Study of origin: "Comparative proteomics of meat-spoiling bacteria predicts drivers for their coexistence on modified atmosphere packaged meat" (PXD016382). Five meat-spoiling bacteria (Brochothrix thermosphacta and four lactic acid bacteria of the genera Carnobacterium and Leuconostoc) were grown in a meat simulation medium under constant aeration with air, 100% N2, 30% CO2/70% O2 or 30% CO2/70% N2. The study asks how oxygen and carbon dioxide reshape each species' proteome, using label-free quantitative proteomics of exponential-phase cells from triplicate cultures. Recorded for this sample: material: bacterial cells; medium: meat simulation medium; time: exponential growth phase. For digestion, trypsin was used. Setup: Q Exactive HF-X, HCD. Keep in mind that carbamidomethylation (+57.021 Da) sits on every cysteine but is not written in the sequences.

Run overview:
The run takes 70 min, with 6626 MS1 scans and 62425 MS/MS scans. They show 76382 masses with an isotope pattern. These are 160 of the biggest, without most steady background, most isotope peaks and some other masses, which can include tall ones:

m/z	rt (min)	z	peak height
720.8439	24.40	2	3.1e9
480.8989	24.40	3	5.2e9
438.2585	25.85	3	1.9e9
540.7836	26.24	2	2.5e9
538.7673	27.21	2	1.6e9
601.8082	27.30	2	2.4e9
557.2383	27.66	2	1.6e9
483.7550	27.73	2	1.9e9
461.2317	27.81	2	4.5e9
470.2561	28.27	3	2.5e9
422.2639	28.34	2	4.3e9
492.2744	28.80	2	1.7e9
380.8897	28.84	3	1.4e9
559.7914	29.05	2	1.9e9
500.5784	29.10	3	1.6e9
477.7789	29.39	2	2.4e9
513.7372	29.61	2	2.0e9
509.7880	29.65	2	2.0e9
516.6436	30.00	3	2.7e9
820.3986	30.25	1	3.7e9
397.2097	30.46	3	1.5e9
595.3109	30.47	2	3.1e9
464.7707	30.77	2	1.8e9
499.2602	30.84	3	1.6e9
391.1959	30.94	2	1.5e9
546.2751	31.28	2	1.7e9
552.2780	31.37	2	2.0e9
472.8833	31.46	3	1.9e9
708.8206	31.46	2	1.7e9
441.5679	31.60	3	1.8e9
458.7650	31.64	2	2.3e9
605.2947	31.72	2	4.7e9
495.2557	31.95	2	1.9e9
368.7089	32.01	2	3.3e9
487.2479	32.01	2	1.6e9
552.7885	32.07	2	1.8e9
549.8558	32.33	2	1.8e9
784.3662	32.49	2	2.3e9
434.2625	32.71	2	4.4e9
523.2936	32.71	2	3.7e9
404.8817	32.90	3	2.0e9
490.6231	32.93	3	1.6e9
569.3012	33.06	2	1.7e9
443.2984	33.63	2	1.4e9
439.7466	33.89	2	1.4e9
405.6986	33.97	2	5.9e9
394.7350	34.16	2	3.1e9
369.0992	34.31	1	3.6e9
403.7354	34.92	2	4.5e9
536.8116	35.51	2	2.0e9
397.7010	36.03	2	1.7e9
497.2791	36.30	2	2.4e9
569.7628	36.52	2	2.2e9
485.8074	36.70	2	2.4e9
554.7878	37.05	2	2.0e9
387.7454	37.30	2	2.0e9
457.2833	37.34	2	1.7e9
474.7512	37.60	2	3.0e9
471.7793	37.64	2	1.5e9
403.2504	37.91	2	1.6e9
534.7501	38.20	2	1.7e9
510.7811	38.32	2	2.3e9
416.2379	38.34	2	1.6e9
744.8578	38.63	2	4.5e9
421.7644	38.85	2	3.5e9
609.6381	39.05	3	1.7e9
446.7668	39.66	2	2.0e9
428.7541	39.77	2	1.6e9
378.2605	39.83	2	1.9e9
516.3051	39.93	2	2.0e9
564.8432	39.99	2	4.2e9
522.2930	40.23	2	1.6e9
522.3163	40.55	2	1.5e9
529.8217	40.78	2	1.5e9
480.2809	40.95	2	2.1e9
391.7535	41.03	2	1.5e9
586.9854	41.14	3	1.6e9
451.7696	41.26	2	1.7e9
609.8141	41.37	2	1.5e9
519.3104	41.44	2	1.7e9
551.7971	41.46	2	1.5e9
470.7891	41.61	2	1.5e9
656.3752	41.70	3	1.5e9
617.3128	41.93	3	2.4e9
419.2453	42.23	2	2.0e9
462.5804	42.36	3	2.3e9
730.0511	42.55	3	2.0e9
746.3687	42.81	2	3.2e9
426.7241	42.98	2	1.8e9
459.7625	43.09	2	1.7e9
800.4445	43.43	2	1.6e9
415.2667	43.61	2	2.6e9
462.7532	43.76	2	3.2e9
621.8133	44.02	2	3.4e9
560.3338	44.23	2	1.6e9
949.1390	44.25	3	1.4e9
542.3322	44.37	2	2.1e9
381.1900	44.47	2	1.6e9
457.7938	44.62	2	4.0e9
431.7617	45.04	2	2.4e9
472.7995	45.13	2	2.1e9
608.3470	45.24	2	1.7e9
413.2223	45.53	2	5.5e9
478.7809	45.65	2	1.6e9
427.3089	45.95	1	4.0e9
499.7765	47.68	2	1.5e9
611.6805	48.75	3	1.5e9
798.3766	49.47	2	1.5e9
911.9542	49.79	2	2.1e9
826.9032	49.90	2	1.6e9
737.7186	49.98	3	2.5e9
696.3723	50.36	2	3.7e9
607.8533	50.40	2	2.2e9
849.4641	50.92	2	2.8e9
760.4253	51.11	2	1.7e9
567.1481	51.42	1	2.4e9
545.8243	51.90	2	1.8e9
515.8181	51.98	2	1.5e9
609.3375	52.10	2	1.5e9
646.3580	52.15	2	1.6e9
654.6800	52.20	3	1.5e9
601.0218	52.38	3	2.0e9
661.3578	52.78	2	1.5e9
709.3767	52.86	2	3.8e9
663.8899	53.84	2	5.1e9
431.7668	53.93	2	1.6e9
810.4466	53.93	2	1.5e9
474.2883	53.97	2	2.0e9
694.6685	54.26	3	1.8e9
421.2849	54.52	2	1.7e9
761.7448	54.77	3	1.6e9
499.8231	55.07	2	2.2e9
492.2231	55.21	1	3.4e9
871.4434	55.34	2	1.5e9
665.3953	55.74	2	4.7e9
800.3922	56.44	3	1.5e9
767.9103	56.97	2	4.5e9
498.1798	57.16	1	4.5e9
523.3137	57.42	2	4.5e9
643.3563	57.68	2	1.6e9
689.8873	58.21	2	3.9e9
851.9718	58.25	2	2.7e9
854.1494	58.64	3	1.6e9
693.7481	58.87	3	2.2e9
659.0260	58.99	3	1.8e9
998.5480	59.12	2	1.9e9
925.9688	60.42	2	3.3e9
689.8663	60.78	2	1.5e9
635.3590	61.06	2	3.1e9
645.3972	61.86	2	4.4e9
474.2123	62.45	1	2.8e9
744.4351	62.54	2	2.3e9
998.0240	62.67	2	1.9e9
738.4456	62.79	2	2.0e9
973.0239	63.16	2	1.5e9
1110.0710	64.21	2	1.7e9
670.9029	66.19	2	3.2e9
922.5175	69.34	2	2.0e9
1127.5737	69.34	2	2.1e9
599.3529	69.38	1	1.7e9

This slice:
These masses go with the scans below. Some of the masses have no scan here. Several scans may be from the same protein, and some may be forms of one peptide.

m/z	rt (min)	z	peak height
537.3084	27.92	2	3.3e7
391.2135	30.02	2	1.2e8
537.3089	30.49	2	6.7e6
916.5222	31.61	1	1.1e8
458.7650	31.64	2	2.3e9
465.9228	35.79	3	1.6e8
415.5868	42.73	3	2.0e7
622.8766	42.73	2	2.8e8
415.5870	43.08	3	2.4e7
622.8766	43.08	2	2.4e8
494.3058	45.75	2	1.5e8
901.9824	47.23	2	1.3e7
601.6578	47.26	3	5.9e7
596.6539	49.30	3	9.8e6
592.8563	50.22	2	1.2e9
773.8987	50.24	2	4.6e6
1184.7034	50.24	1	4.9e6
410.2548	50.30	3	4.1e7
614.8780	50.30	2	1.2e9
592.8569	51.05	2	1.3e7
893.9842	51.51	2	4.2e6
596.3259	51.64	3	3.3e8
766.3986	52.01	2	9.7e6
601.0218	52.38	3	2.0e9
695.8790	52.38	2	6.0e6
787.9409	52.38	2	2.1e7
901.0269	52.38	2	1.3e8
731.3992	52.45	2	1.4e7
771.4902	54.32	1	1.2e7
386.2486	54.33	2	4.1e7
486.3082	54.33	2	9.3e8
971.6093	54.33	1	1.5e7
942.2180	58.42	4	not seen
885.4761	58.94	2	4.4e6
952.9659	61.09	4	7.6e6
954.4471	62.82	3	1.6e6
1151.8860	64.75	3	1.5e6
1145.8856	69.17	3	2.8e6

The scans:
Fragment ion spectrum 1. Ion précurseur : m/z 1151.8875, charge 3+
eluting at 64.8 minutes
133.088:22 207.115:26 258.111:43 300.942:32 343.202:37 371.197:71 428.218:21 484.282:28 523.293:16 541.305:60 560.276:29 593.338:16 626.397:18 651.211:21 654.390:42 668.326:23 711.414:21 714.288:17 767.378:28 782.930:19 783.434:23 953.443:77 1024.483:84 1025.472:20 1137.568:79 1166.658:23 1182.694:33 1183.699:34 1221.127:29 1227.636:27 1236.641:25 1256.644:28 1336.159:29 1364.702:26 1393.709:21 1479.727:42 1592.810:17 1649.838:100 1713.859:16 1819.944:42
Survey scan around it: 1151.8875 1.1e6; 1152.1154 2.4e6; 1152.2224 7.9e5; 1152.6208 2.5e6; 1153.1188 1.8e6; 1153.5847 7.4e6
Shortlist:
1. SFDNGM[Oxidation]ICASEQAVIVDEEIYDEVKAEFVK isolated at M+2: 55%
2. SFDN[Deamidated]GM[Oxidation]ICASEQAVIVDEEIYDEVKAEFVK isolated at M+1: 5%
The 1 Da shift has two readings: isotope or deamidation.
Annotated peaks (best match): 207.115 [a2]; 593.338 [y5]; 651.211 [b6-NH3]; 1227.636 [y10]; 1336.159 [y23++]

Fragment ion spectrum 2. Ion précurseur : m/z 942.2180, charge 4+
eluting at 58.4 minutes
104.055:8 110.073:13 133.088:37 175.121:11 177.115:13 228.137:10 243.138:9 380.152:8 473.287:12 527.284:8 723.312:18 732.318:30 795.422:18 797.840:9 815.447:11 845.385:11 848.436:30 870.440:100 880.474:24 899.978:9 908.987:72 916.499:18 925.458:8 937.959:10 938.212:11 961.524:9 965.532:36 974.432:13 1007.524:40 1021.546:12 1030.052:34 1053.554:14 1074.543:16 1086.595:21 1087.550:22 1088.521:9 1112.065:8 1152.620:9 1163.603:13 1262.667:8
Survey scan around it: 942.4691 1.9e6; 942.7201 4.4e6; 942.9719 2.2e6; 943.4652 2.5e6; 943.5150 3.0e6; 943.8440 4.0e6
Shortlist:
1. ATSTEHAFELCDTMLELGGLGHSAAIHTLNDNLAR: 90%
Annotated peaks: 104.055 [imm M]; 110.073 [imm H]; 175.121 [y1]; 228.137 [int(LN)]; 243.138 [int(EL)]; 473.287 [y4]; 527.284 [y9++]; 723.312 [b13-H2O++]; 732.318 [b13++]; 795.422 [y15++]; 797.840 [b14++]; 815.447 [y7]; 845.385 [b8]; 880.474 [y17++]; 899.978 [y18-H2O++]; 908.987 [y18++]; 916.499 [y8]; 937.959 [parent-NH3++++]; 938.212 [parent-NH3++++ isotope]; 965.532 [y19++]; 974.432 [b9]; 1021.546 [y20-NH3++]; 1030.052 [y20++]; 1053.554 [y9]; 1086.595 [y21++]

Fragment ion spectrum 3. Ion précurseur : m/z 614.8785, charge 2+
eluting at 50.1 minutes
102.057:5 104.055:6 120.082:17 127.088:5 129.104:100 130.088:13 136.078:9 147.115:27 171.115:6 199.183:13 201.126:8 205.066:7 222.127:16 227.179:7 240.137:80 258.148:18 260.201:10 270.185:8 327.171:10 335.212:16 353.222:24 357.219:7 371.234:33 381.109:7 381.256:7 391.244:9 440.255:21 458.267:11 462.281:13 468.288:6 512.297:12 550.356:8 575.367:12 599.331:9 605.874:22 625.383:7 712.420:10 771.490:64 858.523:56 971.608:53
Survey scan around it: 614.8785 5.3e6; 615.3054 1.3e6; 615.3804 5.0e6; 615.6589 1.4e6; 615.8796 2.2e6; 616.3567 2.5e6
Shortlist:
1. EKLSPVLAMIK: 99%
Annotated peaks: 102.057 [a1]; 104.055 [imm M]; 129.104 [y1-H2O]; 130.088 [y1-NH3]; 147.115 [y1]; 201.126 [int(LS)]; 240.137 [b2-H2O]; 258.148 [b2]; 260.201 [y2]; 353.222 [b3-H2O]; 371.234 [b3]; 381.256 [int(PVLA)]; 391.244 [y3]; 440.255 [b4-H2O]; 458.267 [b4]; 462.281 [y4]; 512.297 [int(PVLAM)]; 550.356 [y10++]; 575.367 [y5]; 605.874 [parent-H2O++]; 625.383 [int(PVLAMI)]; 771.490 [y7]; 858.523 [y8]; 971.608 [y9]

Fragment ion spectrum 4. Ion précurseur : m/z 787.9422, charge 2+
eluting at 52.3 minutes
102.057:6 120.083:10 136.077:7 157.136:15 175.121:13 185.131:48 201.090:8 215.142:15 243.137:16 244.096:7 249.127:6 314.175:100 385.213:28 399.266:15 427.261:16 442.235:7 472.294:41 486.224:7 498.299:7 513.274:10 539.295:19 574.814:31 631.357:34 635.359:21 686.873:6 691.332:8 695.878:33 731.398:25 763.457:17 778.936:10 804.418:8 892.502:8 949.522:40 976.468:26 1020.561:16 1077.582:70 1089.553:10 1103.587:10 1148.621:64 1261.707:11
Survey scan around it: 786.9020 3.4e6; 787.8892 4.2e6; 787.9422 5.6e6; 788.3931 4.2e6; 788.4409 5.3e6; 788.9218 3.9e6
Shortlist:
1. IAEIAGAGEKYPLSR: 99%
Annotated peaks: 102.057 [imm E]; 136.077 [imm Y]; 157.136 [a2]; 175.121 [y1]; 185.131 [b2]; 201.090 [int(AE)]; 215.142 [int(EI-CO)]; 243.137 [int(EI)]; 314.175 [b3]; 385.213 [int(AEIA)]; 399.266 [a4]; 427.261 [b4]; 472.294 [y4]; 498.299 [b5]; 539.295 [y10++]; 574.814 [y11++]; 631.357 [y12++]; 635.359 [y5]; 686.873 [y13-H2O++]; 695.878 [y13++]; 731.398 [y14++]; 763.457 [y6]; 778.936 [parent-H2O++]; 892.502 [y7]; 949.522 [y8]; 1020.561 [y9]; 1077.582 [y10]; 1103.587 [b11]; 1148.621 [y11]; 1261.707 [y12]

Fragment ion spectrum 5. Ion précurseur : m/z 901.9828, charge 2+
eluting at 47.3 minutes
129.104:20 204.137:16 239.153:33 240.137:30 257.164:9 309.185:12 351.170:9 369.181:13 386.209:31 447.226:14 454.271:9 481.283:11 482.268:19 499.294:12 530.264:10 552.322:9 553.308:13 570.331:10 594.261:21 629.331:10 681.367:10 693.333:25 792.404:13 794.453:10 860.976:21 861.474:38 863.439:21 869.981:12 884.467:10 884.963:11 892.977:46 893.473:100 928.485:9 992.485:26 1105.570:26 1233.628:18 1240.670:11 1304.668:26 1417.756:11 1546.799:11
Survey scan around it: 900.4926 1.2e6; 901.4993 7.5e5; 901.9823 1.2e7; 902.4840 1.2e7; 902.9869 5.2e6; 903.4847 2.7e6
Shortlist:
1. QKEIAQLEAVVM[Oxidation]NEGK: 99%
Annotated peaks: 129.104 [y1-H2O]; 204.137 [y2]; 239.153 [b2-H2O]; 240.137 [b2-NH3]; 257.164 [b2]; 369.181 [b3-NH3]; 386.209 [b3]; 447.226 [y4]; 481.283 [b4-H2O]; 482.268 [b4-NH3]; 499.294 [b4]; 530.264 [y5-CH4SO]; 552.322 [b5-H2O]; 553.308 [b5-NH3]; 570.331 [b5]; 594.261 [y5]; 629.331 [y6-CH4SO]; 681.367 [b6-NH3]; 693.333 [y6]; 792.404 [y7]; 794.453 [b7-NH3]; 863.439 [y8]; 869.981 [parent-CH4SO++]; 892.977 [parent-H2O++]; 893.473 [parent-NH3++]; 928.485 [y9-CH4SO]; 992.485 [y9]; 1105.570 [y10]; 1233.628 [y11]; 1240.670 [y12-CH4SO]; 1304.668 [y12]; 1417.756 [y13]; 1546.799 [y14]

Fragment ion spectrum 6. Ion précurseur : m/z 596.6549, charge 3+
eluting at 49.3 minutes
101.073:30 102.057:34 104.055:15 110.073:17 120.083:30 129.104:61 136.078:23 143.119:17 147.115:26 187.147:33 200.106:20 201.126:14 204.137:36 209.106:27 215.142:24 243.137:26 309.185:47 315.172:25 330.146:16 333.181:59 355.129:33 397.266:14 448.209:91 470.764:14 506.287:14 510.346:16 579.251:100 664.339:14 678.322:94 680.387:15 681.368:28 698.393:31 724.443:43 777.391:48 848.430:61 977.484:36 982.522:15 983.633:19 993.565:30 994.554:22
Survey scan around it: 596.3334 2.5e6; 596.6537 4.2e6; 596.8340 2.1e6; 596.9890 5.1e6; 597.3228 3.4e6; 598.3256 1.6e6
Relative to scan 5, the neutral mass is about 15.01 Da lighter. Shared peaks include that scan's y2. Shifted by that mass: that scan's y5 to 579.251, y6 to 678.322, y7 to 777.391, y8 to 848.430.
Shortlist:
1. QKEIAQLEAVVMN[Deamidated]EGK: 99%
Annotated peaks: 101.073 [a1]; 102.057 [imm E]; 104.055 [imm M]; 120.083 [b2-H2O++]; 129.104 [y1-H2O]; 147.115 [y1]; 200.106 [int(AQ)]; 204.137 [y2]; 215.142 [int(EI-CO)]; 243.137 [int(EI)]; 315.172 [y3-H2O]; 333.181 [y3]; 448.209 [y4]; 470.764 [b8++]; 506.287 [b9++]; 579.251 [y5]; 678.322 [y6]; 680.387 [b6-H2O]; 681.368 [b6-NH3]; 698.393 [b6]; 777.391 [y7]; 848.430 [y8]

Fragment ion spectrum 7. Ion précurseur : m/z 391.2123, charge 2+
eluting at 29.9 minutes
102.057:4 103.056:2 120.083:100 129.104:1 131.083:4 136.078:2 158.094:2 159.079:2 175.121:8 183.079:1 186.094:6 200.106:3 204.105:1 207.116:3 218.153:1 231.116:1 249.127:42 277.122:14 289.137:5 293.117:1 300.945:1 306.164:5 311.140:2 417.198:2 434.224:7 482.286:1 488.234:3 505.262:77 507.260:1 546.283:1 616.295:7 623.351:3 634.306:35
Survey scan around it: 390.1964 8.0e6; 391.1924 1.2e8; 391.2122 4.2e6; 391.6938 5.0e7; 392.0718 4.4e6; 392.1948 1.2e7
Shortlist:
1. SAYEIAK: 80%
Annotated peaks: 129.104 [y1-H2O]; 131.083 [a2]; 136.078 [imm Y]; 159.079 [b2]; 218.153 [y2]; 623.351 [y5]

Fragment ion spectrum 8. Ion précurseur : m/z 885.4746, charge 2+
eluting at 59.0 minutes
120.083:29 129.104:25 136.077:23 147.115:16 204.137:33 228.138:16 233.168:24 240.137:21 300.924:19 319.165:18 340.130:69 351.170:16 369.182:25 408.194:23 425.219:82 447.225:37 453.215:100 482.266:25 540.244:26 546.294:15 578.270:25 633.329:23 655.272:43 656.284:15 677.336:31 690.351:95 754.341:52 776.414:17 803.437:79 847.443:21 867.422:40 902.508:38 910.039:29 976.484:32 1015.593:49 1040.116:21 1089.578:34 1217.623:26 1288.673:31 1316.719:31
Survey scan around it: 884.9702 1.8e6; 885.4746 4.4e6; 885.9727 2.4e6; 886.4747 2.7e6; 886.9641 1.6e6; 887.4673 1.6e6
Shortlist:
1. [Gln->pyro-Glu]-QKEIAQLEAVVMNEGK: 99%
Annotated peaks: 129.104 [y1-H2O]; 147.115 [y1]; 204.137 [y2]; 240.137 [b2]; 351.170 [b3-H2O]; 369.182 [b3]; 447.225 [y4]; 482.266 [b4]; 578.270 [y5]; 677.336 [y6]; 847.443 [y8]; 976.484 [y9]; 1089.578 [y10]; 1217.623 [y11]; 1288.673 [y12]

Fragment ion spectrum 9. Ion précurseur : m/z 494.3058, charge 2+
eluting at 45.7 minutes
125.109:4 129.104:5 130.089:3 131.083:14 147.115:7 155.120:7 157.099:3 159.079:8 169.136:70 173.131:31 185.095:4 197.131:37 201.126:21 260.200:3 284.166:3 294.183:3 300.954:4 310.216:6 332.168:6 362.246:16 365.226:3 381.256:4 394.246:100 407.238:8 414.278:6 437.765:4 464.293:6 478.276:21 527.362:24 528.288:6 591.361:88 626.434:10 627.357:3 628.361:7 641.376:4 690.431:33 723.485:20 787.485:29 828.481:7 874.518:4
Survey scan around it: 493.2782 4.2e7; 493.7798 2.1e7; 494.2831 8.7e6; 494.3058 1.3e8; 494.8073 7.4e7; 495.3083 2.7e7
Shortlist:
1. LSPVLAM[Oxidation]IK: 99%
Annotated peaks: 129.104 [y1-H2O]; 130.089 [y1-NH3]; 147.115 [y1]; 157.099 [int(SP-CO)]; 169.136 [int(PV-CO)]; 173.131 [a2]; 185.095 [int(SP)]; 197.131 [int(PV)]; 201.126 [b2]; 260.200 [y2]; 284.166 [int(SPV)]; 310.216 [int(PVL)]; 332.168 [int(LAM[Oxidation])]; 362.246 [y7-CH4SO++]; 381.256 [int(PVLA)]; 394.246 [y7++]; 407.238 [y3]; 414.278 [y4-CH4SO]; 437.765 [y8++]; 478.276 [y4]; 527.362 [y5-CH4SO]; 528.288 [int(PVLAM[Oxidation])]; 591.361 [y5]; 626.434 [y6-CH4SO]; 641.376 [int(PVLAM[Oxidation]I)]; 690.431 [y6]; 723.485 [y7-CH4SO]; 787.485 [y7]; 874.518 [y8]

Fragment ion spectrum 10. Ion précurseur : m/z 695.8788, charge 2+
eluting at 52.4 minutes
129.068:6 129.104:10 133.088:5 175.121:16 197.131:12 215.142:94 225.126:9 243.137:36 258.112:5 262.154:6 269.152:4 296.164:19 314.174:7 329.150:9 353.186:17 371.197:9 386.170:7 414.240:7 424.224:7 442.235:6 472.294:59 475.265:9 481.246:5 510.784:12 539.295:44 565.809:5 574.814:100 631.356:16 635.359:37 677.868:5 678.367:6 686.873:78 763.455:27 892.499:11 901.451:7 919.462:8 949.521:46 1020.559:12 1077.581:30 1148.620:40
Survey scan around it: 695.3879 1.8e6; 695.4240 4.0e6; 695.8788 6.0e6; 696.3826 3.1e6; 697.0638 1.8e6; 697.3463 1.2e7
Relative to scan 4, the neutral mass is about 184.13 Da lighter. The two peak together, so the shorter may have broken off the longer in the ion source. The peaks in common include that scan's y7, y8, y9, y10, y10++, y11, y11++ and y12++. Shifted by that mass: that scan's b4 to 243.137 (b2 here), b5 to 314.174 (b3 here), b11 to 919.462 (b9 here).
Shortlist:
1. EIAGAGEKYPLSR: 99%
Annotated peaks: 129.068 [int(AG)]; 175.121 [y1]; 215.142 [a2]; 225.126 [b2-H2O]; 243.137 [b2]; 258.112 [int(AGE)]; 262.154 [y2]; 296.164 [b3-H2O]; 314.174 [b3]; 353.186 [b4-H2O]; 371.197 [b4]; 414.240 [a5]; 424.224 [b5-H2O]; 442.235 [b5]; 472.294 [y4]; 475.265 [y8++]; 481.246 [b6-H2O]; 510.784 [y9++]; 539.295 [y10++]; 565.809 [y11-H2O++]; 574.814 [y11++]; 631.356 [y12++]; 635.359 [y5]; 686.873 [parent-H2O++]; 763.455 [y6]; 892.499 [y7]; 901.451 [b9-H2O]; 919.462 [b9]; 949.521 [y8]; 1020.559 [y9]; 1077.581 [y10]; 1148.620 [y11]

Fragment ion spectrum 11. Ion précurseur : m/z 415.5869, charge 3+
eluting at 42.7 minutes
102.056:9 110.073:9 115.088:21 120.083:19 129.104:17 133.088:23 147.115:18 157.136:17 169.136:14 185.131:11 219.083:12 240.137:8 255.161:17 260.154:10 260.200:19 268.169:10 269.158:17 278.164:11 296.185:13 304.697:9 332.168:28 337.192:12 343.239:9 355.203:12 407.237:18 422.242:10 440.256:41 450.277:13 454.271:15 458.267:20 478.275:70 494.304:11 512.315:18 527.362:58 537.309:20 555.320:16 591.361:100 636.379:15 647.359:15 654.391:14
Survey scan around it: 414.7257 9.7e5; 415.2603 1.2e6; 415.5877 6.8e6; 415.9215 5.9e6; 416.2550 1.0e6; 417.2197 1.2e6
Relative to scan 3, the neutral mass is about 16.00 Da heavier. The peaks in common include that scan's b4, y1 and y2. Shifted by that mass: that scan's y3 to 407.237, y4 to 478.275, y5 to 591.361.
Shortlist:
1. EKLSPVLAM[Oxidation]IK: 99%
Annotated peaks: 102.056 [a1]; 129.104 [y1-H2O]; 147.115 [y1]; 157.136 [int(LA-CO)]; 185.131 [int(LA)]; 219.083 [int(AM[Oxidation])]; 240.137 [b2-H2O]; 260.200 [y2]; 269.158 [b5-H2O++]; 278.164 [b5++]; 296.185 [y5++]; 332.168 [int(LAM[Oxidation])]; 343.239 [a3]; 407.237 [y3]; 440.256 [b4-H2O]; 458.267 [b4]; 478.275 [y4]; 494.304 [y9++]; 527.362 [y5-CH4SO]; 537.309 [b5-H2O]; 555.320 [b5]; 591.361 [y5]; 636.379 [b6-H2O]; 654.391 [b6]

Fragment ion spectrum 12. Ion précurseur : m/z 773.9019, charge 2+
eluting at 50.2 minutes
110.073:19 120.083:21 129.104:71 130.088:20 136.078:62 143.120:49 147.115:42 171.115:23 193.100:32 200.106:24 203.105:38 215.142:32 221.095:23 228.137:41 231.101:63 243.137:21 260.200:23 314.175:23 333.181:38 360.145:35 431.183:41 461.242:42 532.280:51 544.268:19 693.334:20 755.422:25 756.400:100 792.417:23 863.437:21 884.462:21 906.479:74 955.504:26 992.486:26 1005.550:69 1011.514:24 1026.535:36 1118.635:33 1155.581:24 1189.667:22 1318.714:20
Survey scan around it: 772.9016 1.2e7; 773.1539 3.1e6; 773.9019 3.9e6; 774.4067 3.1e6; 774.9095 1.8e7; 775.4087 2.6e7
Compared with scan 5, this peptide measures about 256.16 Da lighter. Recurring here: that scan's y6, y8 and y9. Moved by the same mass: scan 5's b4 to 243.137 (b2 here), b5 to 314.175 (b3 here).
Shortlist:
1. EIAQLEAVVM[Oxidation]NEGK: 90%
Annotated peaks: 129.104 [y1-H2O]; 130.088 [y1-NH3]; 147.115 [y1]; 215.142 [a2]; 243.137 [b2]; 314.175 [b3]; 333.181 [y3]; 693.334 [y6]; 863.437 [y8]; 992.486 [y9]
Probable second peptide in the scan: GIGYEAAEGQFYLK, 2+, precursor 773.38. Ions: 171.115 [b2]; 228.137 [b3]; 260.200 [y2]; 755.422 [y6]; 884.462 [y7]; 955.504 [y8]; 1026.535 [y9]; 1155.581 [y10]

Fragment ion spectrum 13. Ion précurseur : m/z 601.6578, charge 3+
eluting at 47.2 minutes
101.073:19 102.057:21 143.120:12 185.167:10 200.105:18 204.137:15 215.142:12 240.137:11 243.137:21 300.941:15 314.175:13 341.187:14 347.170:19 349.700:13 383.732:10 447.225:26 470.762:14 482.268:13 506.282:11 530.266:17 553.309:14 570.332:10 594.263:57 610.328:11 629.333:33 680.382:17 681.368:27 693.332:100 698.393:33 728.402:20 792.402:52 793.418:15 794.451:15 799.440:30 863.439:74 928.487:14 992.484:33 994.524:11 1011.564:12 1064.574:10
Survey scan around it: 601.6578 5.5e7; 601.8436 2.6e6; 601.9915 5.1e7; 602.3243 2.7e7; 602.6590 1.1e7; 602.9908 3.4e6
Same neutral mass as scan 5, at another charge and at about the same time. Shared peaks include that scan's b5, y2, y4, y5, y6, y7, y8 and y9.
Shortlist:
1. QKEIAQLEAVVM[Oxidation]NEGK: 99%
Annotated peaks: 101.073 [a1]; 102.057 [imm E]; 200.105 [int(AQ)]; 204.137 [y2]; 215.142 [int(EI-CO)]; 240.137 [b2-NH3]; 243.137 [int(EI)]; 314.175 [int(EIA)]; 341.187 [b6-NH3++]; 347.170 [y6++]; 349.700 [b6++]; 447.225 [y4]; 470.762 [b8++]; 482.268 [b4-NH3]; 506.282 [b9++]; 530.266 [y5-CH4SO]; 553.309 [b5-NH3]; 570.332 [b5]; 594.263 [y5]; 629.333 [y6-CH4SO]; 680.382 [b6-H2O]; 681.368 [b6-NH3]; 693.332 [y6]; 698.393 [b6]; 728.402 [y7-CH4SO]; 792.402 [y7]; 794.451 [b7-NH3]; 799.440 [y8-CH4SO]; 863.439 [y8]; 928.487 [y9-CH4SO]; 992.484 [y9]; 994.524 [b9-NH3]; 1011.564 [b9]

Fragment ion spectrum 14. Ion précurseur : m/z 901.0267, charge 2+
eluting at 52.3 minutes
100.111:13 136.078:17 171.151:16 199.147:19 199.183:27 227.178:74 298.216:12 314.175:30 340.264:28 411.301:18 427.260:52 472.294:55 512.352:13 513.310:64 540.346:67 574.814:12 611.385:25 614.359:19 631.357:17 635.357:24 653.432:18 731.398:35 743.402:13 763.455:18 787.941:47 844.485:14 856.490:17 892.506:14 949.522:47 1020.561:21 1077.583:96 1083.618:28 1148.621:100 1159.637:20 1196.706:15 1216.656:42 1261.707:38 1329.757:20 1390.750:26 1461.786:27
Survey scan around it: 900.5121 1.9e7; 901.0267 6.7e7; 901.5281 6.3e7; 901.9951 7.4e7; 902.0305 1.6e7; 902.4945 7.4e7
Against scan 4, this peptide measures about 226.17 Da heavier. The two peak together, so the shorter may have broken off the longer in the ion source. Shared peaks include scan 4's y8, y9, y10, y11, y11++, y12, y12++ and y14++. Moved by the same mass: scan 4's b2 to 411.301 (b4 here), b3 to 540.346 (b5 here), b4 to 653.432 (b6 here), b11 to 1329.757 (b13 here).
Shortlist:
1. ILIAEIAGAGEKYPLSR: 99%
Annotated peaks: 136.078 [imm Y]; 199.183 [a2]; 227.178 [b2]; 298.216 [int(LIA)]; 314.175 [int(IAE)]; 340.264 [b3]; 411.301 [b4]; 427.260 [int(LIAE)]; 472.294 [y4]; 512.352 [a5]; 540.346 [b5]; 574.814 [y11++]; 631.357 [y12++]; 635.357 [y5]; 653.432 [b6]; 731.398 [y14++]; 763.455 [y6]; 787.941 [y15++]; 844.485 [y16++]; 892.506 [y7]; 949.522 [y8]; 1020.561 [y9]; 1077.583 [y10]; 1148.621 [y11]; 1261.707 [y12]; 1329.757 [b13]; 1390.750 [y13]; 1461.786 [y14]
Probable second peptide in the scan: VVYNQINLLETPPTAK, 2+, precursor 900.51. Ions: 199.147 [b2]; 513.310 [y5]; 614.359 [y6]; 743.402 [y7]; 856.490 [y8]; 1083.618 [y10]; 1196.706 [y11]

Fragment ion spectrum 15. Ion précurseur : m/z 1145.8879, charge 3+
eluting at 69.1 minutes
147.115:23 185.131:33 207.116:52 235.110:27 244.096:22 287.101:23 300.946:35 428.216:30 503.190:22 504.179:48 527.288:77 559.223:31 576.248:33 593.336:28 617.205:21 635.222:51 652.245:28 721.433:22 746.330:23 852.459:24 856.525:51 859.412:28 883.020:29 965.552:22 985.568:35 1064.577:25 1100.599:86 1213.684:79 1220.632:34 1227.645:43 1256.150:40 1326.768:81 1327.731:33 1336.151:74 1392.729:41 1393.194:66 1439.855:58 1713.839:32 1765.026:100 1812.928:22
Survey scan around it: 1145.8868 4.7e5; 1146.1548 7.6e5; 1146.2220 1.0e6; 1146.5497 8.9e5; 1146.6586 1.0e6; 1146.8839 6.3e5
Shortlist:
1. SFDNGMICASEQAVIVDEEIYDEVKAEFVK: 90%
Annotated peaks: 147.115 [y1]; 207.116 [a2]; 235.110 [b2]; 287.101 [int(DNG)]; 428.216 [int(EQAV)]; 503.190 [b5-H2O]; 504.179 [b5-NH3]; 593.336 [y5]; 635.222 [b6-NH3]; 652.245 [b6]; 721.433 [y6]; 1064.577 [y9]; 1220.632 [y21++]; 1227.645 [y10]; 1256.150 [y22++]; 1336.151 [y23++]; 1713.839 [y14]; 1812.928 [y15]

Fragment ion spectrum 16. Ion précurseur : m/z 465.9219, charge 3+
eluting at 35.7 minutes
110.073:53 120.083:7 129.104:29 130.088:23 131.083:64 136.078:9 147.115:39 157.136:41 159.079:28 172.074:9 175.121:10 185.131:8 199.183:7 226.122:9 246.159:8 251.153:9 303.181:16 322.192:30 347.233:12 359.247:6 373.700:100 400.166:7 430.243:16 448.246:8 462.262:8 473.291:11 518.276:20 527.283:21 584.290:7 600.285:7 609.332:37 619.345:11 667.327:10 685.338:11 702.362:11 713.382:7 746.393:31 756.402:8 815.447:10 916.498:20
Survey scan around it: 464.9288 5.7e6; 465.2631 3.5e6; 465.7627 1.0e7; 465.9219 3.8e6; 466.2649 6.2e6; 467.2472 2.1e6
Relative to scan 2, the neutral mass is about 2370.10 Da lighter. Shared peaks include scan 2's y1, y4, y7, y8 and y9++.
Shortlist:
1. SAAIHTLNDNLAR: 99%
Annotated peaks: 110.073 [imm H]; 131.083 [a2]; 159.079 [b2]; 175.121 [y1]; 246.159 [y2]; 322.192 [int(AIH)]; 359.247 [y3]; 473.291 [y4]; 518.276 [y9-H2O++]; 527.283 [y9++]; 619.345 [y11++]; 685.338 [y6-NH3]; 702.362 [y6]; 815.447 [y7]; 916.498 [y8]

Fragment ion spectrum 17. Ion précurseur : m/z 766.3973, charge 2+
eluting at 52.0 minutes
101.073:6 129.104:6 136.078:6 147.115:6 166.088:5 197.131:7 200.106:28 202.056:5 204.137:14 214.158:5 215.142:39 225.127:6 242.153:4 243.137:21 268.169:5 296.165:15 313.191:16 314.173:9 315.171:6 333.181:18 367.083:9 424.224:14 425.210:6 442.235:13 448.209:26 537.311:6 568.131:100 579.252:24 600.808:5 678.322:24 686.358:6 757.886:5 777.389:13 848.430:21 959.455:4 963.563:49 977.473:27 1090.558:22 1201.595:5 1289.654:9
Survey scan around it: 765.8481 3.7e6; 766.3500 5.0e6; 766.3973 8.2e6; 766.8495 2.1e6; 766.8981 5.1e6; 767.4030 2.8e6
Compared with scan 6, the neutral mass is about 256.16 Da lighter. Recurring here: scan 6's y1, y2, y3, y4, y5, y6, y7 and y8. Moved by the same mass: that scan's b6 to 442.235 (b4 here).
Shortlist:
1. EIAQLEAVVMN[Deamidated]EGK: 99%
Annotated peaks: 101.073 [imm Q]; 129.104 [y1-H2O]; 147.115 [y1]; 200.106 [int(AQ)]; 204.137 [y2]; 214.158 [int(QL-CO)]; 215.142 [a2]; 225.127 [b2-H2O]; 242.153 [int(QL)]; 243.137 [b2]; 296.165 [b3-H2O]; 313.191 [int(IAQ)]; 314.173 [b3]; 315.171 [y3-H2O]; 333.181 [y3]; 424.224 [b4-H2O]; 425.210 [b4-NH3]; 442.235 [b4]; 448.209 [y4]; 537.311 [b5-H2O]; 579.252 [y5]; 600.808 [y11-H2O++]; 678.322 [y6]; 757.886 [parent-NH3++]; 777.389 [y7]; 848.430 [y8]; 959.455 [y9-H2O]; 977.473 [y9]; 1090.558 [y10]; 1201.595 [y11-NH3]; 1289.654 [y12]

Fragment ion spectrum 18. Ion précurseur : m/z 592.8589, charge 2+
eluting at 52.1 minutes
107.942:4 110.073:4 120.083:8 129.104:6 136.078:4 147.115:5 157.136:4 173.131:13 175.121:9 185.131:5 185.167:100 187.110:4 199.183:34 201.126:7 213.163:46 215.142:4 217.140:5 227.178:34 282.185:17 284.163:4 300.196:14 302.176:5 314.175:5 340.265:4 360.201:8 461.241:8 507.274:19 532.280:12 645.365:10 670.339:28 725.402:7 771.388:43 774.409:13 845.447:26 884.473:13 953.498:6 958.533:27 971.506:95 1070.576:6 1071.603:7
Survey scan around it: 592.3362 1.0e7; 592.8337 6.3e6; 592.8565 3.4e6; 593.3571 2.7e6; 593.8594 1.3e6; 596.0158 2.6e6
Compared with scan 14, the neutral mass is about 616.34 Da lighter. Recurring here: that scan's b2 and b3. Shifted by that mass: scan 14's y6 to 147.115 (y1 here), y10 to 461.241 (y5 here), y11 to 532.280 (y6 here), y12 to 645.365 (y7 here), y13 to 774.409 (y8 here).
Shortlist:
1. ILIAEIAGAGEK: 99%
Annotated peaks: 129.104 [y1-H2O]; 147.115 [y1]; 199.183 [a2]; 227.178 [b2]; 314.175 [int(IAE)]; 340.265 [b3]; 461.241 [y5]; 532.280 [y6]; 645.365 [y7]; 774.409 [y8]; 845.447 [y9]; 958.533 [y10]
Probable second peptide in the scan: LVSLTYFANR, 2+, precursor 592.34. Ions: 175.121 [y1]; 213.163 [b2]; 300.196 [b3]; 360.201 [y3]; 507.274 [y4]; 670.339 [y5]; 771.388 [y6]; 884.473 [y7]; 971.506 [y8]; 1070.576 [y9]

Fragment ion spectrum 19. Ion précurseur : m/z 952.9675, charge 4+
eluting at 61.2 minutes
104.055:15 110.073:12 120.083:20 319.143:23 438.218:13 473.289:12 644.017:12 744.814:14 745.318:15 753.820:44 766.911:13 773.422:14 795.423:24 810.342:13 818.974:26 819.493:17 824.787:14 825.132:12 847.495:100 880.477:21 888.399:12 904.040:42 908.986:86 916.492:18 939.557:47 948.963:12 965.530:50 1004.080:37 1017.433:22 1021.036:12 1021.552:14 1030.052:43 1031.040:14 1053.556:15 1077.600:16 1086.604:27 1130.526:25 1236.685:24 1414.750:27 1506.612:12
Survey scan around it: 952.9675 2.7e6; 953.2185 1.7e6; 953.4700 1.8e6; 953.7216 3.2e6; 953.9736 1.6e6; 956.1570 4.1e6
Shortlist: none found

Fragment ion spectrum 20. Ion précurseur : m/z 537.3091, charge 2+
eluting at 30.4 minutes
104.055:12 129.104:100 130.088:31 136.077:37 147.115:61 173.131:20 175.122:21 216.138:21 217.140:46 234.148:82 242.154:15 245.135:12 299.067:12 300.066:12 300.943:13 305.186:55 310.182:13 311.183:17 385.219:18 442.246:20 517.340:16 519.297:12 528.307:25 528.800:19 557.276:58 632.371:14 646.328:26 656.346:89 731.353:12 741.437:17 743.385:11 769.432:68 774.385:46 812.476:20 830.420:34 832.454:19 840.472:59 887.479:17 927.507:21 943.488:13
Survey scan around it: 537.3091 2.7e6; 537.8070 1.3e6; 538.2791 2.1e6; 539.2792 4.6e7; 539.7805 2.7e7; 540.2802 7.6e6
Shortlist:
1. RAVN[Deamidated]DVIASK: 98%
Annotated peaks: 129.104 [y1-H2O]; 130.088 [y1-NH3]; 147.115 [y1]; 216.138 [y2-H2O]; 234.148 [y2]; 305.186 [y3]; 385.219 [b7++]; 442.246 [b4]; 517.340 [y5]; 528.307 [parent-H2O++]; 528.800 [parent-NH3++]; 557.276 [b5]; 632.371 [y6]; 656.346 [b6]; 741.437 [a7]; 769.432 [b7]; 812.476 [a8]; 840.472 [b8]; 927.507 [b9]

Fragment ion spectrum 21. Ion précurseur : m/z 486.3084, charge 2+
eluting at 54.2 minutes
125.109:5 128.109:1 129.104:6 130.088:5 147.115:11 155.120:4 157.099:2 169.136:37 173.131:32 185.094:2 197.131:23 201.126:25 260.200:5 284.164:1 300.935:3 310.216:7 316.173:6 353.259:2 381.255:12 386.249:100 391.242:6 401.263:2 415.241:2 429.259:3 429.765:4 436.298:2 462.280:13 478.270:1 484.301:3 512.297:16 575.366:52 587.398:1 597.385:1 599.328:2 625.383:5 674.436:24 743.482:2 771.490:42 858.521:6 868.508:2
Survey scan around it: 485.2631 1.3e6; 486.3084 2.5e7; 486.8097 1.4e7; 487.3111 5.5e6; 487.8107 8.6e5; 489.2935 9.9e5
Compared with scan 9, the neutral mass is about 15.99 Da lighter. Shared peaks include scan 9's b2, y1 and y2. Shifted by that mass: scan 9's y3 to 391.242, y4 to 462.280, y5 to 575.366, y6 to 674.436, y7 to 771.490.
Shortlist:
1. LSPVLAMIK: 99%
Annotated peaks: 129.104 [y1-H2O]; 130.088 [y1-NH3]; 147.115 [y1]; 157.099 [int(SP-CO)]; 169.136 [int(PV-CO)]; 173.131 [a2]; 185.094 [int(SP)]; 197.131 [int(PV)]; 201.126 [b2]; 260.200 [y2]; 284.164 [int(SPV)]; 310.216 [int(PVL)]; 316.173 [int(LAM)]; 381.255 [int(PVLA)]; 386.249 [y7++]; 391.242 [y3]; 415.241 [int(VLAM)]; 429.259 [int(LAMI)]; 429.765 [y8++]; 462.280 [y4]; 512.297 [int(PVLAM)]; 575.366 [y5]; 625.383 [int(PVLAMI)]; 674.436 [y6]; 771.490 [y7]; 858.521 [y8]

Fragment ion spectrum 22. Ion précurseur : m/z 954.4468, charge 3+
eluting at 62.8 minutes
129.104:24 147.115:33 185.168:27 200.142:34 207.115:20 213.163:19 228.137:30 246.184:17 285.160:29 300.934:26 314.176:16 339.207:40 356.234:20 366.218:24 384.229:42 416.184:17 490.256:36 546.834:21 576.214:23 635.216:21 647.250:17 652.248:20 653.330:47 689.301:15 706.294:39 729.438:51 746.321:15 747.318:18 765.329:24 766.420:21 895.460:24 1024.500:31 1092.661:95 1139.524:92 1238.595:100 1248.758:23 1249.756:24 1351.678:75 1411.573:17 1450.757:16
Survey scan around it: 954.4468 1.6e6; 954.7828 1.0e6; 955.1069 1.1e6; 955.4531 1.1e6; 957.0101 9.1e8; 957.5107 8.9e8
Relative to scan 15, this peptide measures about 574.32 Da lighter. Shared peaks include that scan's b6 and y1. Moved by the same mass: scan 15's y9 to 490.256 (y4 here), y14 to 1139.524 (y9 here), y15 to 1238.595 (y10 here).
Shortlist:
1. SFDNGMICASEQAVIVDEEIYDEVK: 90%
Annotated peaks: 129.104 [y1-H2O]; 147.115 [y1]; 185.168 [int(VI-CO)]; 207.115 [a2]; 213.163 [int(VI)]; 246.184 [y2]; 416.184 [int(ASEQ)]; 490.256 [y4]; 635.216 [b6-NH3]; 652.248 [b6]; 747.318 [b7-H2O]; 765.329 [b7]; 895.460 [y7]; 1024.500 [y8]; 1139.524 [y9]; 1238.595 [y10]; 1351.678 [y11]; 1411.573 [b13]; 1450.757 [y12]

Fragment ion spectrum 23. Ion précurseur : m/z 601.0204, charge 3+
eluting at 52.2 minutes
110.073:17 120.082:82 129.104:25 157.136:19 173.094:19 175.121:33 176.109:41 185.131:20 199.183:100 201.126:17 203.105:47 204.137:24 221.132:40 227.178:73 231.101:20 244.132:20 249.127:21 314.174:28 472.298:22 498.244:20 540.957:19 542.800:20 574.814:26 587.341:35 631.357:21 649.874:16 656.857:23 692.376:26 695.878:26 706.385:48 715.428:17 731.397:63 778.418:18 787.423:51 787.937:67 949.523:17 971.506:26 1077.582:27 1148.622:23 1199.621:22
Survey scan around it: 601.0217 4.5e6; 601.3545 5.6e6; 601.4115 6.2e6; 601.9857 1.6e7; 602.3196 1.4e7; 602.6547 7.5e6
Same neutral mass as scan 14, in a different charge state and at about the same time. Shared peaks include that scan's y4, y8, y10, y11, y11++, y12++, y14++ and y15++.
Shortlist:
1. ILIAEIAGAGEKYPLSR: 99%
Annotated peaks: 175.121 [y1]; 199.183 [a2]; 227.178 [b2]; 314.174 [int(IAE)]; 472.298 [y4]; 574.814 [y11++]; 631.357 [y12++]; 695.878 [y13++]; 731.397 [y14++]; 787.937 [y15++]; 949.523 [y8]; 1077.582 [y10]; 1148.622 [y11]

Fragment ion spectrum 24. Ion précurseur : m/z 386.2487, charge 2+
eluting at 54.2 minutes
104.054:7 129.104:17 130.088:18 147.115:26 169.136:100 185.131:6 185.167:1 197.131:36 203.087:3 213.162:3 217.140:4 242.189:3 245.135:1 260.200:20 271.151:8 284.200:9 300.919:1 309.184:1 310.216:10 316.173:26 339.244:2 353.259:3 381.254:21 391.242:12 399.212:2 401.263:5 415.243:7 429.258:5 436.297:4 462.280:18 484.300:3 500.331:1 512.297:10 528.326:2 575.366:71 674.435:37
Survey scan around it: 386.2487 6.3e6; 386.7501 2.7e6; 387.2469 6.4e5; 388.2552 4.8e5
Relative to scan 21, the neutral mass is about 200.12 Da lighter. The two peak together, so the shorter may have broken off the longer in the ion source. Shared peaks include scan 21's y1, y2, y3, y4, y5 and y6.
Shortlist:
1. PVLAMIK: 99%
Annotated peaks: 104.054 [imm M]; 129.104 [y1-H2O]; 130.088 [y1-NH3]; 147.115 [y1]; 169.136 [a2]; 185.131 [int(LA)]; 185.167 [int(VL-CO)]; 197.131 [b2]; 203.087 [int(AM)]; 213.162 [int(VL)]; 217.140 [int(MI-CO)]; 242.189 [y2-H2O]; 245.135 [int(MI)]; 260.200 [y2]; 284.200 [int(VLA)]; 310.216 [b3]; 316.173 [int(LAM)]; 353.259 [a4]; 381.254 [b4]; 391.242 [y3]; 415.243 [int(VLAM)]; 429.258 [int(LAMI)]; 462.280 [y4]; 484.300 [a5]; 512.297 [b5]; 575.366 [y5]; 674.435 [y6]

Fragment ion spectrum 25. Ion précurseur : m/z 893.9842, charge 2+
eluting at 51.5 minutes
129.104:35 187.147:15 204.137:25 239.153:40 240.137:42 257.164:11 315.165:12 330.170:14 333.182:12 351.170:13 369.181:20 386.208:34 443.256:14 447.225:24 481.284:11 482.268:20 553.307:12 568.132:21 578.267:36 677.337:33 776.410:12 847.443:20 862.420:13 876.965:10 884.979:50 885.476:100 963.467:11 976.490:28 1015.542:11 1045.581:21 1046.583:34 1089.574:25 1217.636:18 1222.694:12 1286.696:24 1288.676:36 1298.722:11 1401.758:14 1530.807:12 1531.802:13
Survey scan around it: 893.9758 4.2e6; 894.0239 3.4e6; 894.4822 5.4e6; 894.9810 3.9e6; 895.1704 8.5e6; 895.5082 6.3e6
Relative to scan 6, this peptide measures about 0.99 Da lighter. Shared peaks include that scan's y2 and y3. Moved by the same mass: scan 6's y4 to 447.225, y5 to 578.267, y6 to 677.337, y7 to 776.410, y8 to 847.443.
Shortlist:
1. QKEIAQLEAVVMNEGK: 99%
Annotated peaks: 129.104 [y1-H2O]; 204.137 [y2]; 239.153 [b2-H2O]; 240.137 [b2-NH3]; 257.164 [b2]; 333.182 [y3]; 369.181 [b3-NH3]; 386.208 [b3]; 447.225 [y4]; 481.284 [b4-H2O]; 482.268 [b4-NH3]; 553.307 [b5-NH3]; 578.267 [y5]; 677.337 [y6]; 776.410 [y7]; 847.443 [y8]; 884.979 [parent-H2O++]; 885.476 [parent-NH3++]; 976.490 [y9]; 1089.574 [y10]; 1217.636 [y11]; 1288.676 [y12]; 1401.758 [y13]; 1530.807 [y14]; 1531.802 [y14 isotope]

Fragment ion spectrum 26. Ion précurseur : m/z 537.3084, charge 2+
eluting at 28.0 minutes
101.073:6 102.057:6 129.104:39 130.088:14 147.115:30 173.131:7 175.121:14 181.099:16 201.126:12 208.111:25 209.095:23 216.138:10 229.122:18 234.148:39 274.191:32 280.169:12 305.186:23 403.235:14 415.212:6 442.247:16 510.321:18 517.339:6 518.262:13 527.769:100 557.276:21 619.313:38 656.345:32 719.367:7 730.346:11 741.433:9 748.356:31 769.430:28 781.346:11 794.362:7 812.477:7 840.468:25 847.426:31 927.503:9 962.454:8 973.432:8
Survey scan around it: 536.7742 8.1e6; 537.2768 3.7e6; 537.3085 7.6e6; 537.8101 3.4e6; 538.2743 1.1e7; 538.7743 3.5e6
Same precursor as scan 20, but 2 min earlier. Shared peaks include that scan's b6, b7, b8, b9, y1, y2, y3 and y5.
Shortlist:
1. RAVN[Deamidated]DVIASK: 98%
Annotated peaks: 129.104 [y1-H2O]; 130.088 [y1-NH3]; 147.115 [y1]; 216.138 [y2-H2O]; 234.148 [y2]; 305.186 [y3]; 442.247 [b4]; 517.339 [y5]; 557.276 [b5]; 656.345 [b6]; 741.433 [a7]; 769.430 [b7]; 812.477 [a8]; 840.468 [b8]; 927.503 [b9]

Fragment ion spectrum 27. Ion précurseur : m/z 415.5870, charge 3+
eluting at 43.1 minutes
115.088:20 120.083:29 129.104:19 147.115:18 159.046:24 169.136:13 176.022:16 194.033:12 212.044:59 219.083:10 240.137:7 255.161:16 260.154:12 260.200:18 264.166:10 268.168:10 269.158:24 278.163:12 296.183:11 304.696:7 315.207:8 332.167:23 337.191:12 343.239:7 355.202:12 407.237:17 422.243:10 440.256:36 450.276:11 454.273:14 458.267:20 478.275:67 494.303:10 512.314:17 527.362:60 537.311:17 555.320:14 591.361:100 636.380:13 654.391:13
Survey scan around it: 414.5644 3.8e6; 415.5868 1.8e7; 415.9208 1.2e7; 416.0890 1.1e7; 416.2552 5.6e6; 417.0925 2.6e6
The same precursor as scan 11 and at about the same time. Recurring here: scan 11's b6, y1, y2, y3, y4, y5, y5++ and y9++.
Shortlist:
1. EKLSPVLAM[Oxidation]IK: 99%
Annotated peaks: 129.104 [y1-H2O]; 147.115 [y1]; 219.083 [int(AM[Oxidation])]; 240.137 [b2-H2O]; 260.200 [y2]; 269.158 [b5-H2O++]; 278.163 [b5++]; 296.183 [y5++]; 332.167 [int(LAM[Oxidation])]; 343.239 [a3]; 407.237 [y3]; 440.256 [b4-H2O]; 458.267 [b4]; 478.275 [y4]; 494.303 [y9++]; 527.362 [y5-CH4SO]; 537.311 [b5-H2O]; 555.320 [b5]; 591.361 [y5]; 636.380 [b6-H2O]; 654.391 [b6]

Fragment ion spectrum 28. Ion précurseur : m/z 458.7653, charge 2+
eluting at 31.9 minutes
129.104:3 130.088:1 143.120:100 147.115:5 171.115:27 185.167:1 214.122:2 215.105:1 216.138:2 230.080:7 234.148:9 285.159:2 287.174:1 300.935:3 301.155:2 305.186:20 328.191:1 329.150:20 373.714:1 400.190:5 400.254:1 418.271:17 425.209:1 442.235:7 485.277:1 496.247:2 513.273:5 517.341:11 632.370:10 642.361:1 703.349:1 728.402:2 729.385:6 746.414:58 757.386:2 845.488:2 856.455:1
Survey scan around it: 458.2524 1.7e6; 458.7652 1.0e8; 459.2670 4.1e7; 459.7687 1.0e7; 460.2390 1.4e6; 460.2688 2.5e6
Against scan 26, this peptide measures about 157.09 Da lighter. Recurring here: scan 26's y1, y2, y3 and y5. Shifted by that mass: that scan's b4 to 285.159 (b3 here), b5 to 400.190 (b4 here).
Shortlist:
1. AVNDVIASK: 99%
Annotated peaks: 129.104 [y1-H2O]; 130.088 [y1-NH3]; 143.120 [a2]; 147.115 [y1]; 171.115 [b2]; 214.122 [int(VN)]; 215.105 [int(DV)]; 216.138 [y2-H2O]; 230.080 [int(ND)]; 234.148 [y2]; 285.159 [b3]; 287.174 [y3-H2O]; 305.186 [y3]; 328.191 [int(DVI)]; 329.150 [int(VND)]; 373.714 [y7++]; 400.190 [b4]; 418.271 [y4]; 442.235 [int(NDVI)]; 517.341 [y5]; 632.370 [y6]; 728.402 [y7-H2O]; 729.385 [y7-NH3]; 746.414 [y7]; 845.488 [y8]

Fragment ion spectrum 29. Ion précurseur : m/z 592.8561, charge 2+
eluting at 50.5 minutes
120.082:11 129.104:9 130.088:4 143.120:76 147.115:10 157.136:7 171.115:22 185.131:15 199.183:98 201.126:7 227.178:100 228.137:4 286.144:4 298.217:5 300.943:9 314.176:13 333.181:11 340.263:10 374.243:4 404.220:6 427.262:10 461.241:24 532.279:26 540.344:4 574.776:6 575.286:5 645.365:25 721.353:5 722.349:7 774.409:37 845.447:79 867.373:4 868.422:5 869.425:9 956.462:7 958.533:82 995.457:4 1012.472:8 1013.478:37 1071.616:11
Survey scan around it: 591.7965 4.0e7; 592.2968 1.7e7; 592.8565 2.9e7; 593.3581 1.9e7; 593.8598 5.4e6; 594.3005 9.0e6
Same precursor as scan 18, but 2 min earlier. Recurring here: that scan's b3, y1, y5, y6, y7, y8, y9 and y10.
Shortlist:
1. ILIAEIAGAGEK: 99%
Annotated peaks: 129.104 [y1-H2O]; 130.088 [y1-NH3]; 147.115 [y1]; 157.136 [int(IA-CO)]; 185.131 [int(IA)]; 199.183 [a2]; 227.178 [b2]; 298.217 [int(LIA)]; 314.176 [int(IAE)]; 333.181 [y3]; 340.263 [b3]; 404.220 [y4]; 427.262 [int(LIAE)]; 461.241 [y5]; 532.279 [y6]; 540.344 [b5]; 645.365 [y7]; 774.409 [y8]; 845.447 [y9]; 958.533 [y10]; 1071.616 [y11]

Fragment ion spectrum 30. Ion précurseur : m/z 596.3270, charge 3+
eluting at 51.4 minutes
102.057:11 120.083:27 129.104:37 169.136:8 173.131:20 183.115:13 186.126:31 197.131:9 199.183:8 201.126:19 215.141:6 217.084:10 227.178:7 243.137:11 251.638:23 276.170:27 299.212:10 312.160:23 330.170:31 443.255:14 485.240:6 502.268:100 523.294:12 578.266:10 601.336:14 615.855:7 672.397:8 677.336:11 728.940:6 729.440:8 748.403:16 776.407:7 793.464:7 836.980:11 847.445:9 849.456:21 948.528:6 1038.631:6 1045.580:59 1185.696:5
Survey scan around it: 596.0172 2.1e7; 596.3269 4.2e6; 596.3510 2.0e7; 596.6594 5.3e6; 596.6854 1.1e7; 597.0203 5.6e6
Same neutral mass as scan 25, in a different charge state and at about the same time. Shared peaks include scan 25's y5, y6, y7 and y8.
Shortlist:
1. QKEIAQLEAVVMNEGK: 90%
Annotated peaks: 578.266 [y5]; 677.336 [y6]; 776.407 [y7]; 793.464 [b7-H2O]; 847.445 [y8]

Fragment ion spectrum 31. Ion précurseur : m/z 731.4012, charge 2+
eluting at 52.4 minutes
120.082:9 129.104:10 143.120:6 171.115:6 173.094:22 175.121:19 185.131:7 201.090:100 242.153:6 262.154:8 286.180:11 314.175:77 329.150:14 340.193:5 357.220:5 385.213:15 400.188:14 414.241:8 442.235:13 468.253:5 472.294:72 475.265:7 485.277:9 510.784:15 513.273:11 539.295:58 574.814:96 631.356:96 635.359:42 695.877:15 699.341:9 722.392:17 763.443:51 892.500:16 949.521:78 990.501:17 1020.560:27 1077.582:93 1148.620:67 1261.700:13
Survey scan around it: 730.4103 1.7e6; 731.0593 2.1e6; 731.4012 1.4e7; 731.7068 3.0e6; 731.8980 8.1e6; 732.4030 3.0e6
Relative to scan 10, this peptide measures about 71.04 Da heavier. Recurring here: scan 10's y8++, y9, y9++, y10, y10++, y11, y11++ and y12++. Moved by the same mass: that scan's b2 to 314.175 (b3 here), b3 to 385.213 (b4 here), b4 to 442.235 (b5 here), b5 to 513.273 (b6 here), b9 to 990.501 (b10 here).
Shortlist:
1. AEIAGAGEKYPLSR: 99%
Annotated peaks: 173.094 [a2]; 175.121 [y1]; 185.131 [int(IA)]; 201.090 [b2]; 242.153 [int(IAG)]; 262.154 [y2]; 286.180 [a3]; 314.175 [b3]; 357.220 [a4]; 385.213 [b4]; 414.241 [a5]; 442.235 [b5]; 472.294 [y4]; 475.265 [y8++]; 485.277 [a6]; 510.784 [y9++]; 513.273 [b6]; 539.295 [y10++]; 574.814 [y11++]; 631.356 [y12++]; 635.359 [y5]; 695.877 [y13++]; 699.341 [b8]; 722.392 [parent-H2O++]; 892.500 [y7]; 949.521 [y8]; 990.501 [b10]; 1020.560 [y9]; 1077.582 [y10]; 1148.620 [y11]; 1261.700 [y12]

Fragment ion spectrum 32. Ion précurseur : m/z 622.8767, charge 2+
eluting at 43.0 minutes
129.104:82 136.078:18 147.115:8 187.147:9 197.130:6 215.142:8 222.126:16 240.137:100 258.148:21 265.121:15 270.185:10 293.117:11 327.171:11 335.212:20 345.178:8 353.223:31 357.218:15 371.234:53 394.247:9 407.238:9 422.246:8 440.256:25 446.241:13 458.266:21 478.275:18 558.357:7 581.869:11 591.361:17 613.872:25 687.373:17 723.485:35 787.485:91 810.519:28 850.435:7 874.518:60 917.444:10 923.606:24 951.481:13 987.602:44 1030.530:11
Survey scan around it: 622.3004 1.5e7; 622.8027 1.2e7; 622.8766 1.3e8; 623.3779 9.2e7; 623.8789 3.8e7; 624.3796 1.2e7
The same neutral mass as scan 11, in a different charge state and at about the same time. Shared peaks include that scan's b4, y1, y3, y4 and y5.
Shortlist:
1. EKLSPVLAM[Oxidation]IK: 99%
Annotated peaks: 129.104 [y1-H2O]; 147.115 [y1]; 197.130 [int(PV)]; 240.137 [b2-H2O]; 258.148 [b2]; 353.223 [b3-H2O]; 371.234 [b3]; 394.247 [y7++]; 407.238 [y3]; 440.256 [b4-H2O]; 458.266 [b4]; 478.275 [y4]; 558.357 [y10++]; 591.361 [y5]; 613.872 [parent-H2O++]; 723.485 [y7-CH4SO]; 787.485 [y7]; 810.519 [y8-CH4SO]; 874.518 [y8]; 923.606 [y9-CH4SO]; 987.602 [y9]

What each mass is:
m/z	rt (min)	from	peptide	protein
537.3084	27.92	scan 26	RAVN[Deamidated]DVIASK	adhE
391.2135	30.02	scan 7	SAYEIAK (uncertain)	adhE, if the peptide is right
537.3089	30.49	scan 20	RAVN[Deamidated]DVIASK	adhE
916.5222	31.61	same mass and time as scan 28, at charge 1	AVNDVIASK	adhE
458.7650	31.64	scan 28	AVNDVIASK	adhE
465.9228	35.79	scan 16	SAAIHTLNDNLAR	adhE
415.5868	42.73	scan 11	EKLSPVLAM[Oxidation]IK	adhE
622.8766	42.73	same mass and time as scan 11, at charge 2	EKLSPVLAM[Oxidation]IK	adhE
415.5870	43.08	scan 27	EKLSPVLAM[Oxidation]IK	adhE
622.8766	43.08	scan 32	EKLSPVLAM[Oxidation]IK	adhE
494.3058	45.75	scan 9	LSPVLAM[Oxidation]IK	adhE
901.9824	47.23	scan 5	QKEIAQLEAVVM[Oxidation]NEGK	adhE
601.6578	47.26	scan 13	QKEIAQLEAVVM[Oxidation]NEGK	adhE
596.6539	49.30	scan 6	QKEIAQLEAVVMN[Deamidated]EGK	adhE
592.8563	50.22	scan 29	ILIAEIAGAGEK	adhE
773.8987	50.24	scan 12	EIAQLEAVVM[Oxidation]NEGK	adhE
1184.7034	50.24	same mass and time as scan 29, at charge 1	ILIAEIAGAGEK	adhE
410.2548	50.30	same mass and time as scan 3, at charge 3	EKLSPVLAMIK	adhE
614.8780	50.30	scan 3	EKLSPVLAMIK	adhE
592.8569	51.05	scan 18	ILIAEIAGAGEK	adhE
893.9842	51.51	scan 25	QKEIAQLEAVVMNEGK	adhE
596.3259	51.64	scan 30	QKEIAQLEAVVMNEGK	adhE
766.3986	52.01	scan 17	EIAQLEAVVMN[Deamidated]EGK	adhE
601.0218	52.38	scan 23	ILIAEIAGAGEKYPLSR	adhE
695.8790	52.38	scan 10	EIAGAGEKYPLSR	adhE
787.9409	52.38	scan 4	IAEIAGAGEKYPLSR	adhE
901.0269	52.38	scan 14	ILIAEIAGAGEKYPLSR	adhE
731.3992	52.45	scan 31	AEIAGAGEKYPLSR	adhE
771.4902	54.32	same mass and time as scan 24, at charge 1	PVLAMIK	adhE
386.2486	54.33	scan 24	PVLAMIK	adhE
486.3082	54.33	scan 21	LSPVLAMIK	adhE
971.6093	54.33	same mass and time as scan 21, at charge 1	LSPVLAMIK	adhE
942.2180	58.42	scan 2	ATSTEHAFELCDTMLELGGLGHSAAIHTLNDNLAR	adhE
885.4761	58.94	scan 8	[Gln->pyro-Glu]-QKEIAQLEAVVMNEGK	adhE
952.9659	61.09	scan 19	no label	-
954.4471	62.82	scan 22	SFDNGMICASEQAVIVDEEIYDEVK	adhE
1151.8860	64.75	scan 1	SFDNGM[Oxidation]ICASEQAVIVDEEIYDEVKAEFVK isolated at M+2 (uncertain)	adhE, if the peptide is right
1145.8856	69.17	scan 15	SFDNGMICASEQAVIVDEEIYDEVKAEFVK	adhE

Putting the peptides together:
- Scans 2, 3, 4, 5, 6, 8, 9, 10, 11, 12, 13, 14, 15, 16, 17, 18, 20, 21, 22, 23, 24, 25, 26, 27, 28, 29, 30, 31 and 32: 16 peptides of Aldehyde-alcohol dehydrogenase (adhE, A0AAW9JXB7). These scans cover residues 242-281, 289-304 and 333-395 of its 869 residues. Scans 1 and 7 may belong here too.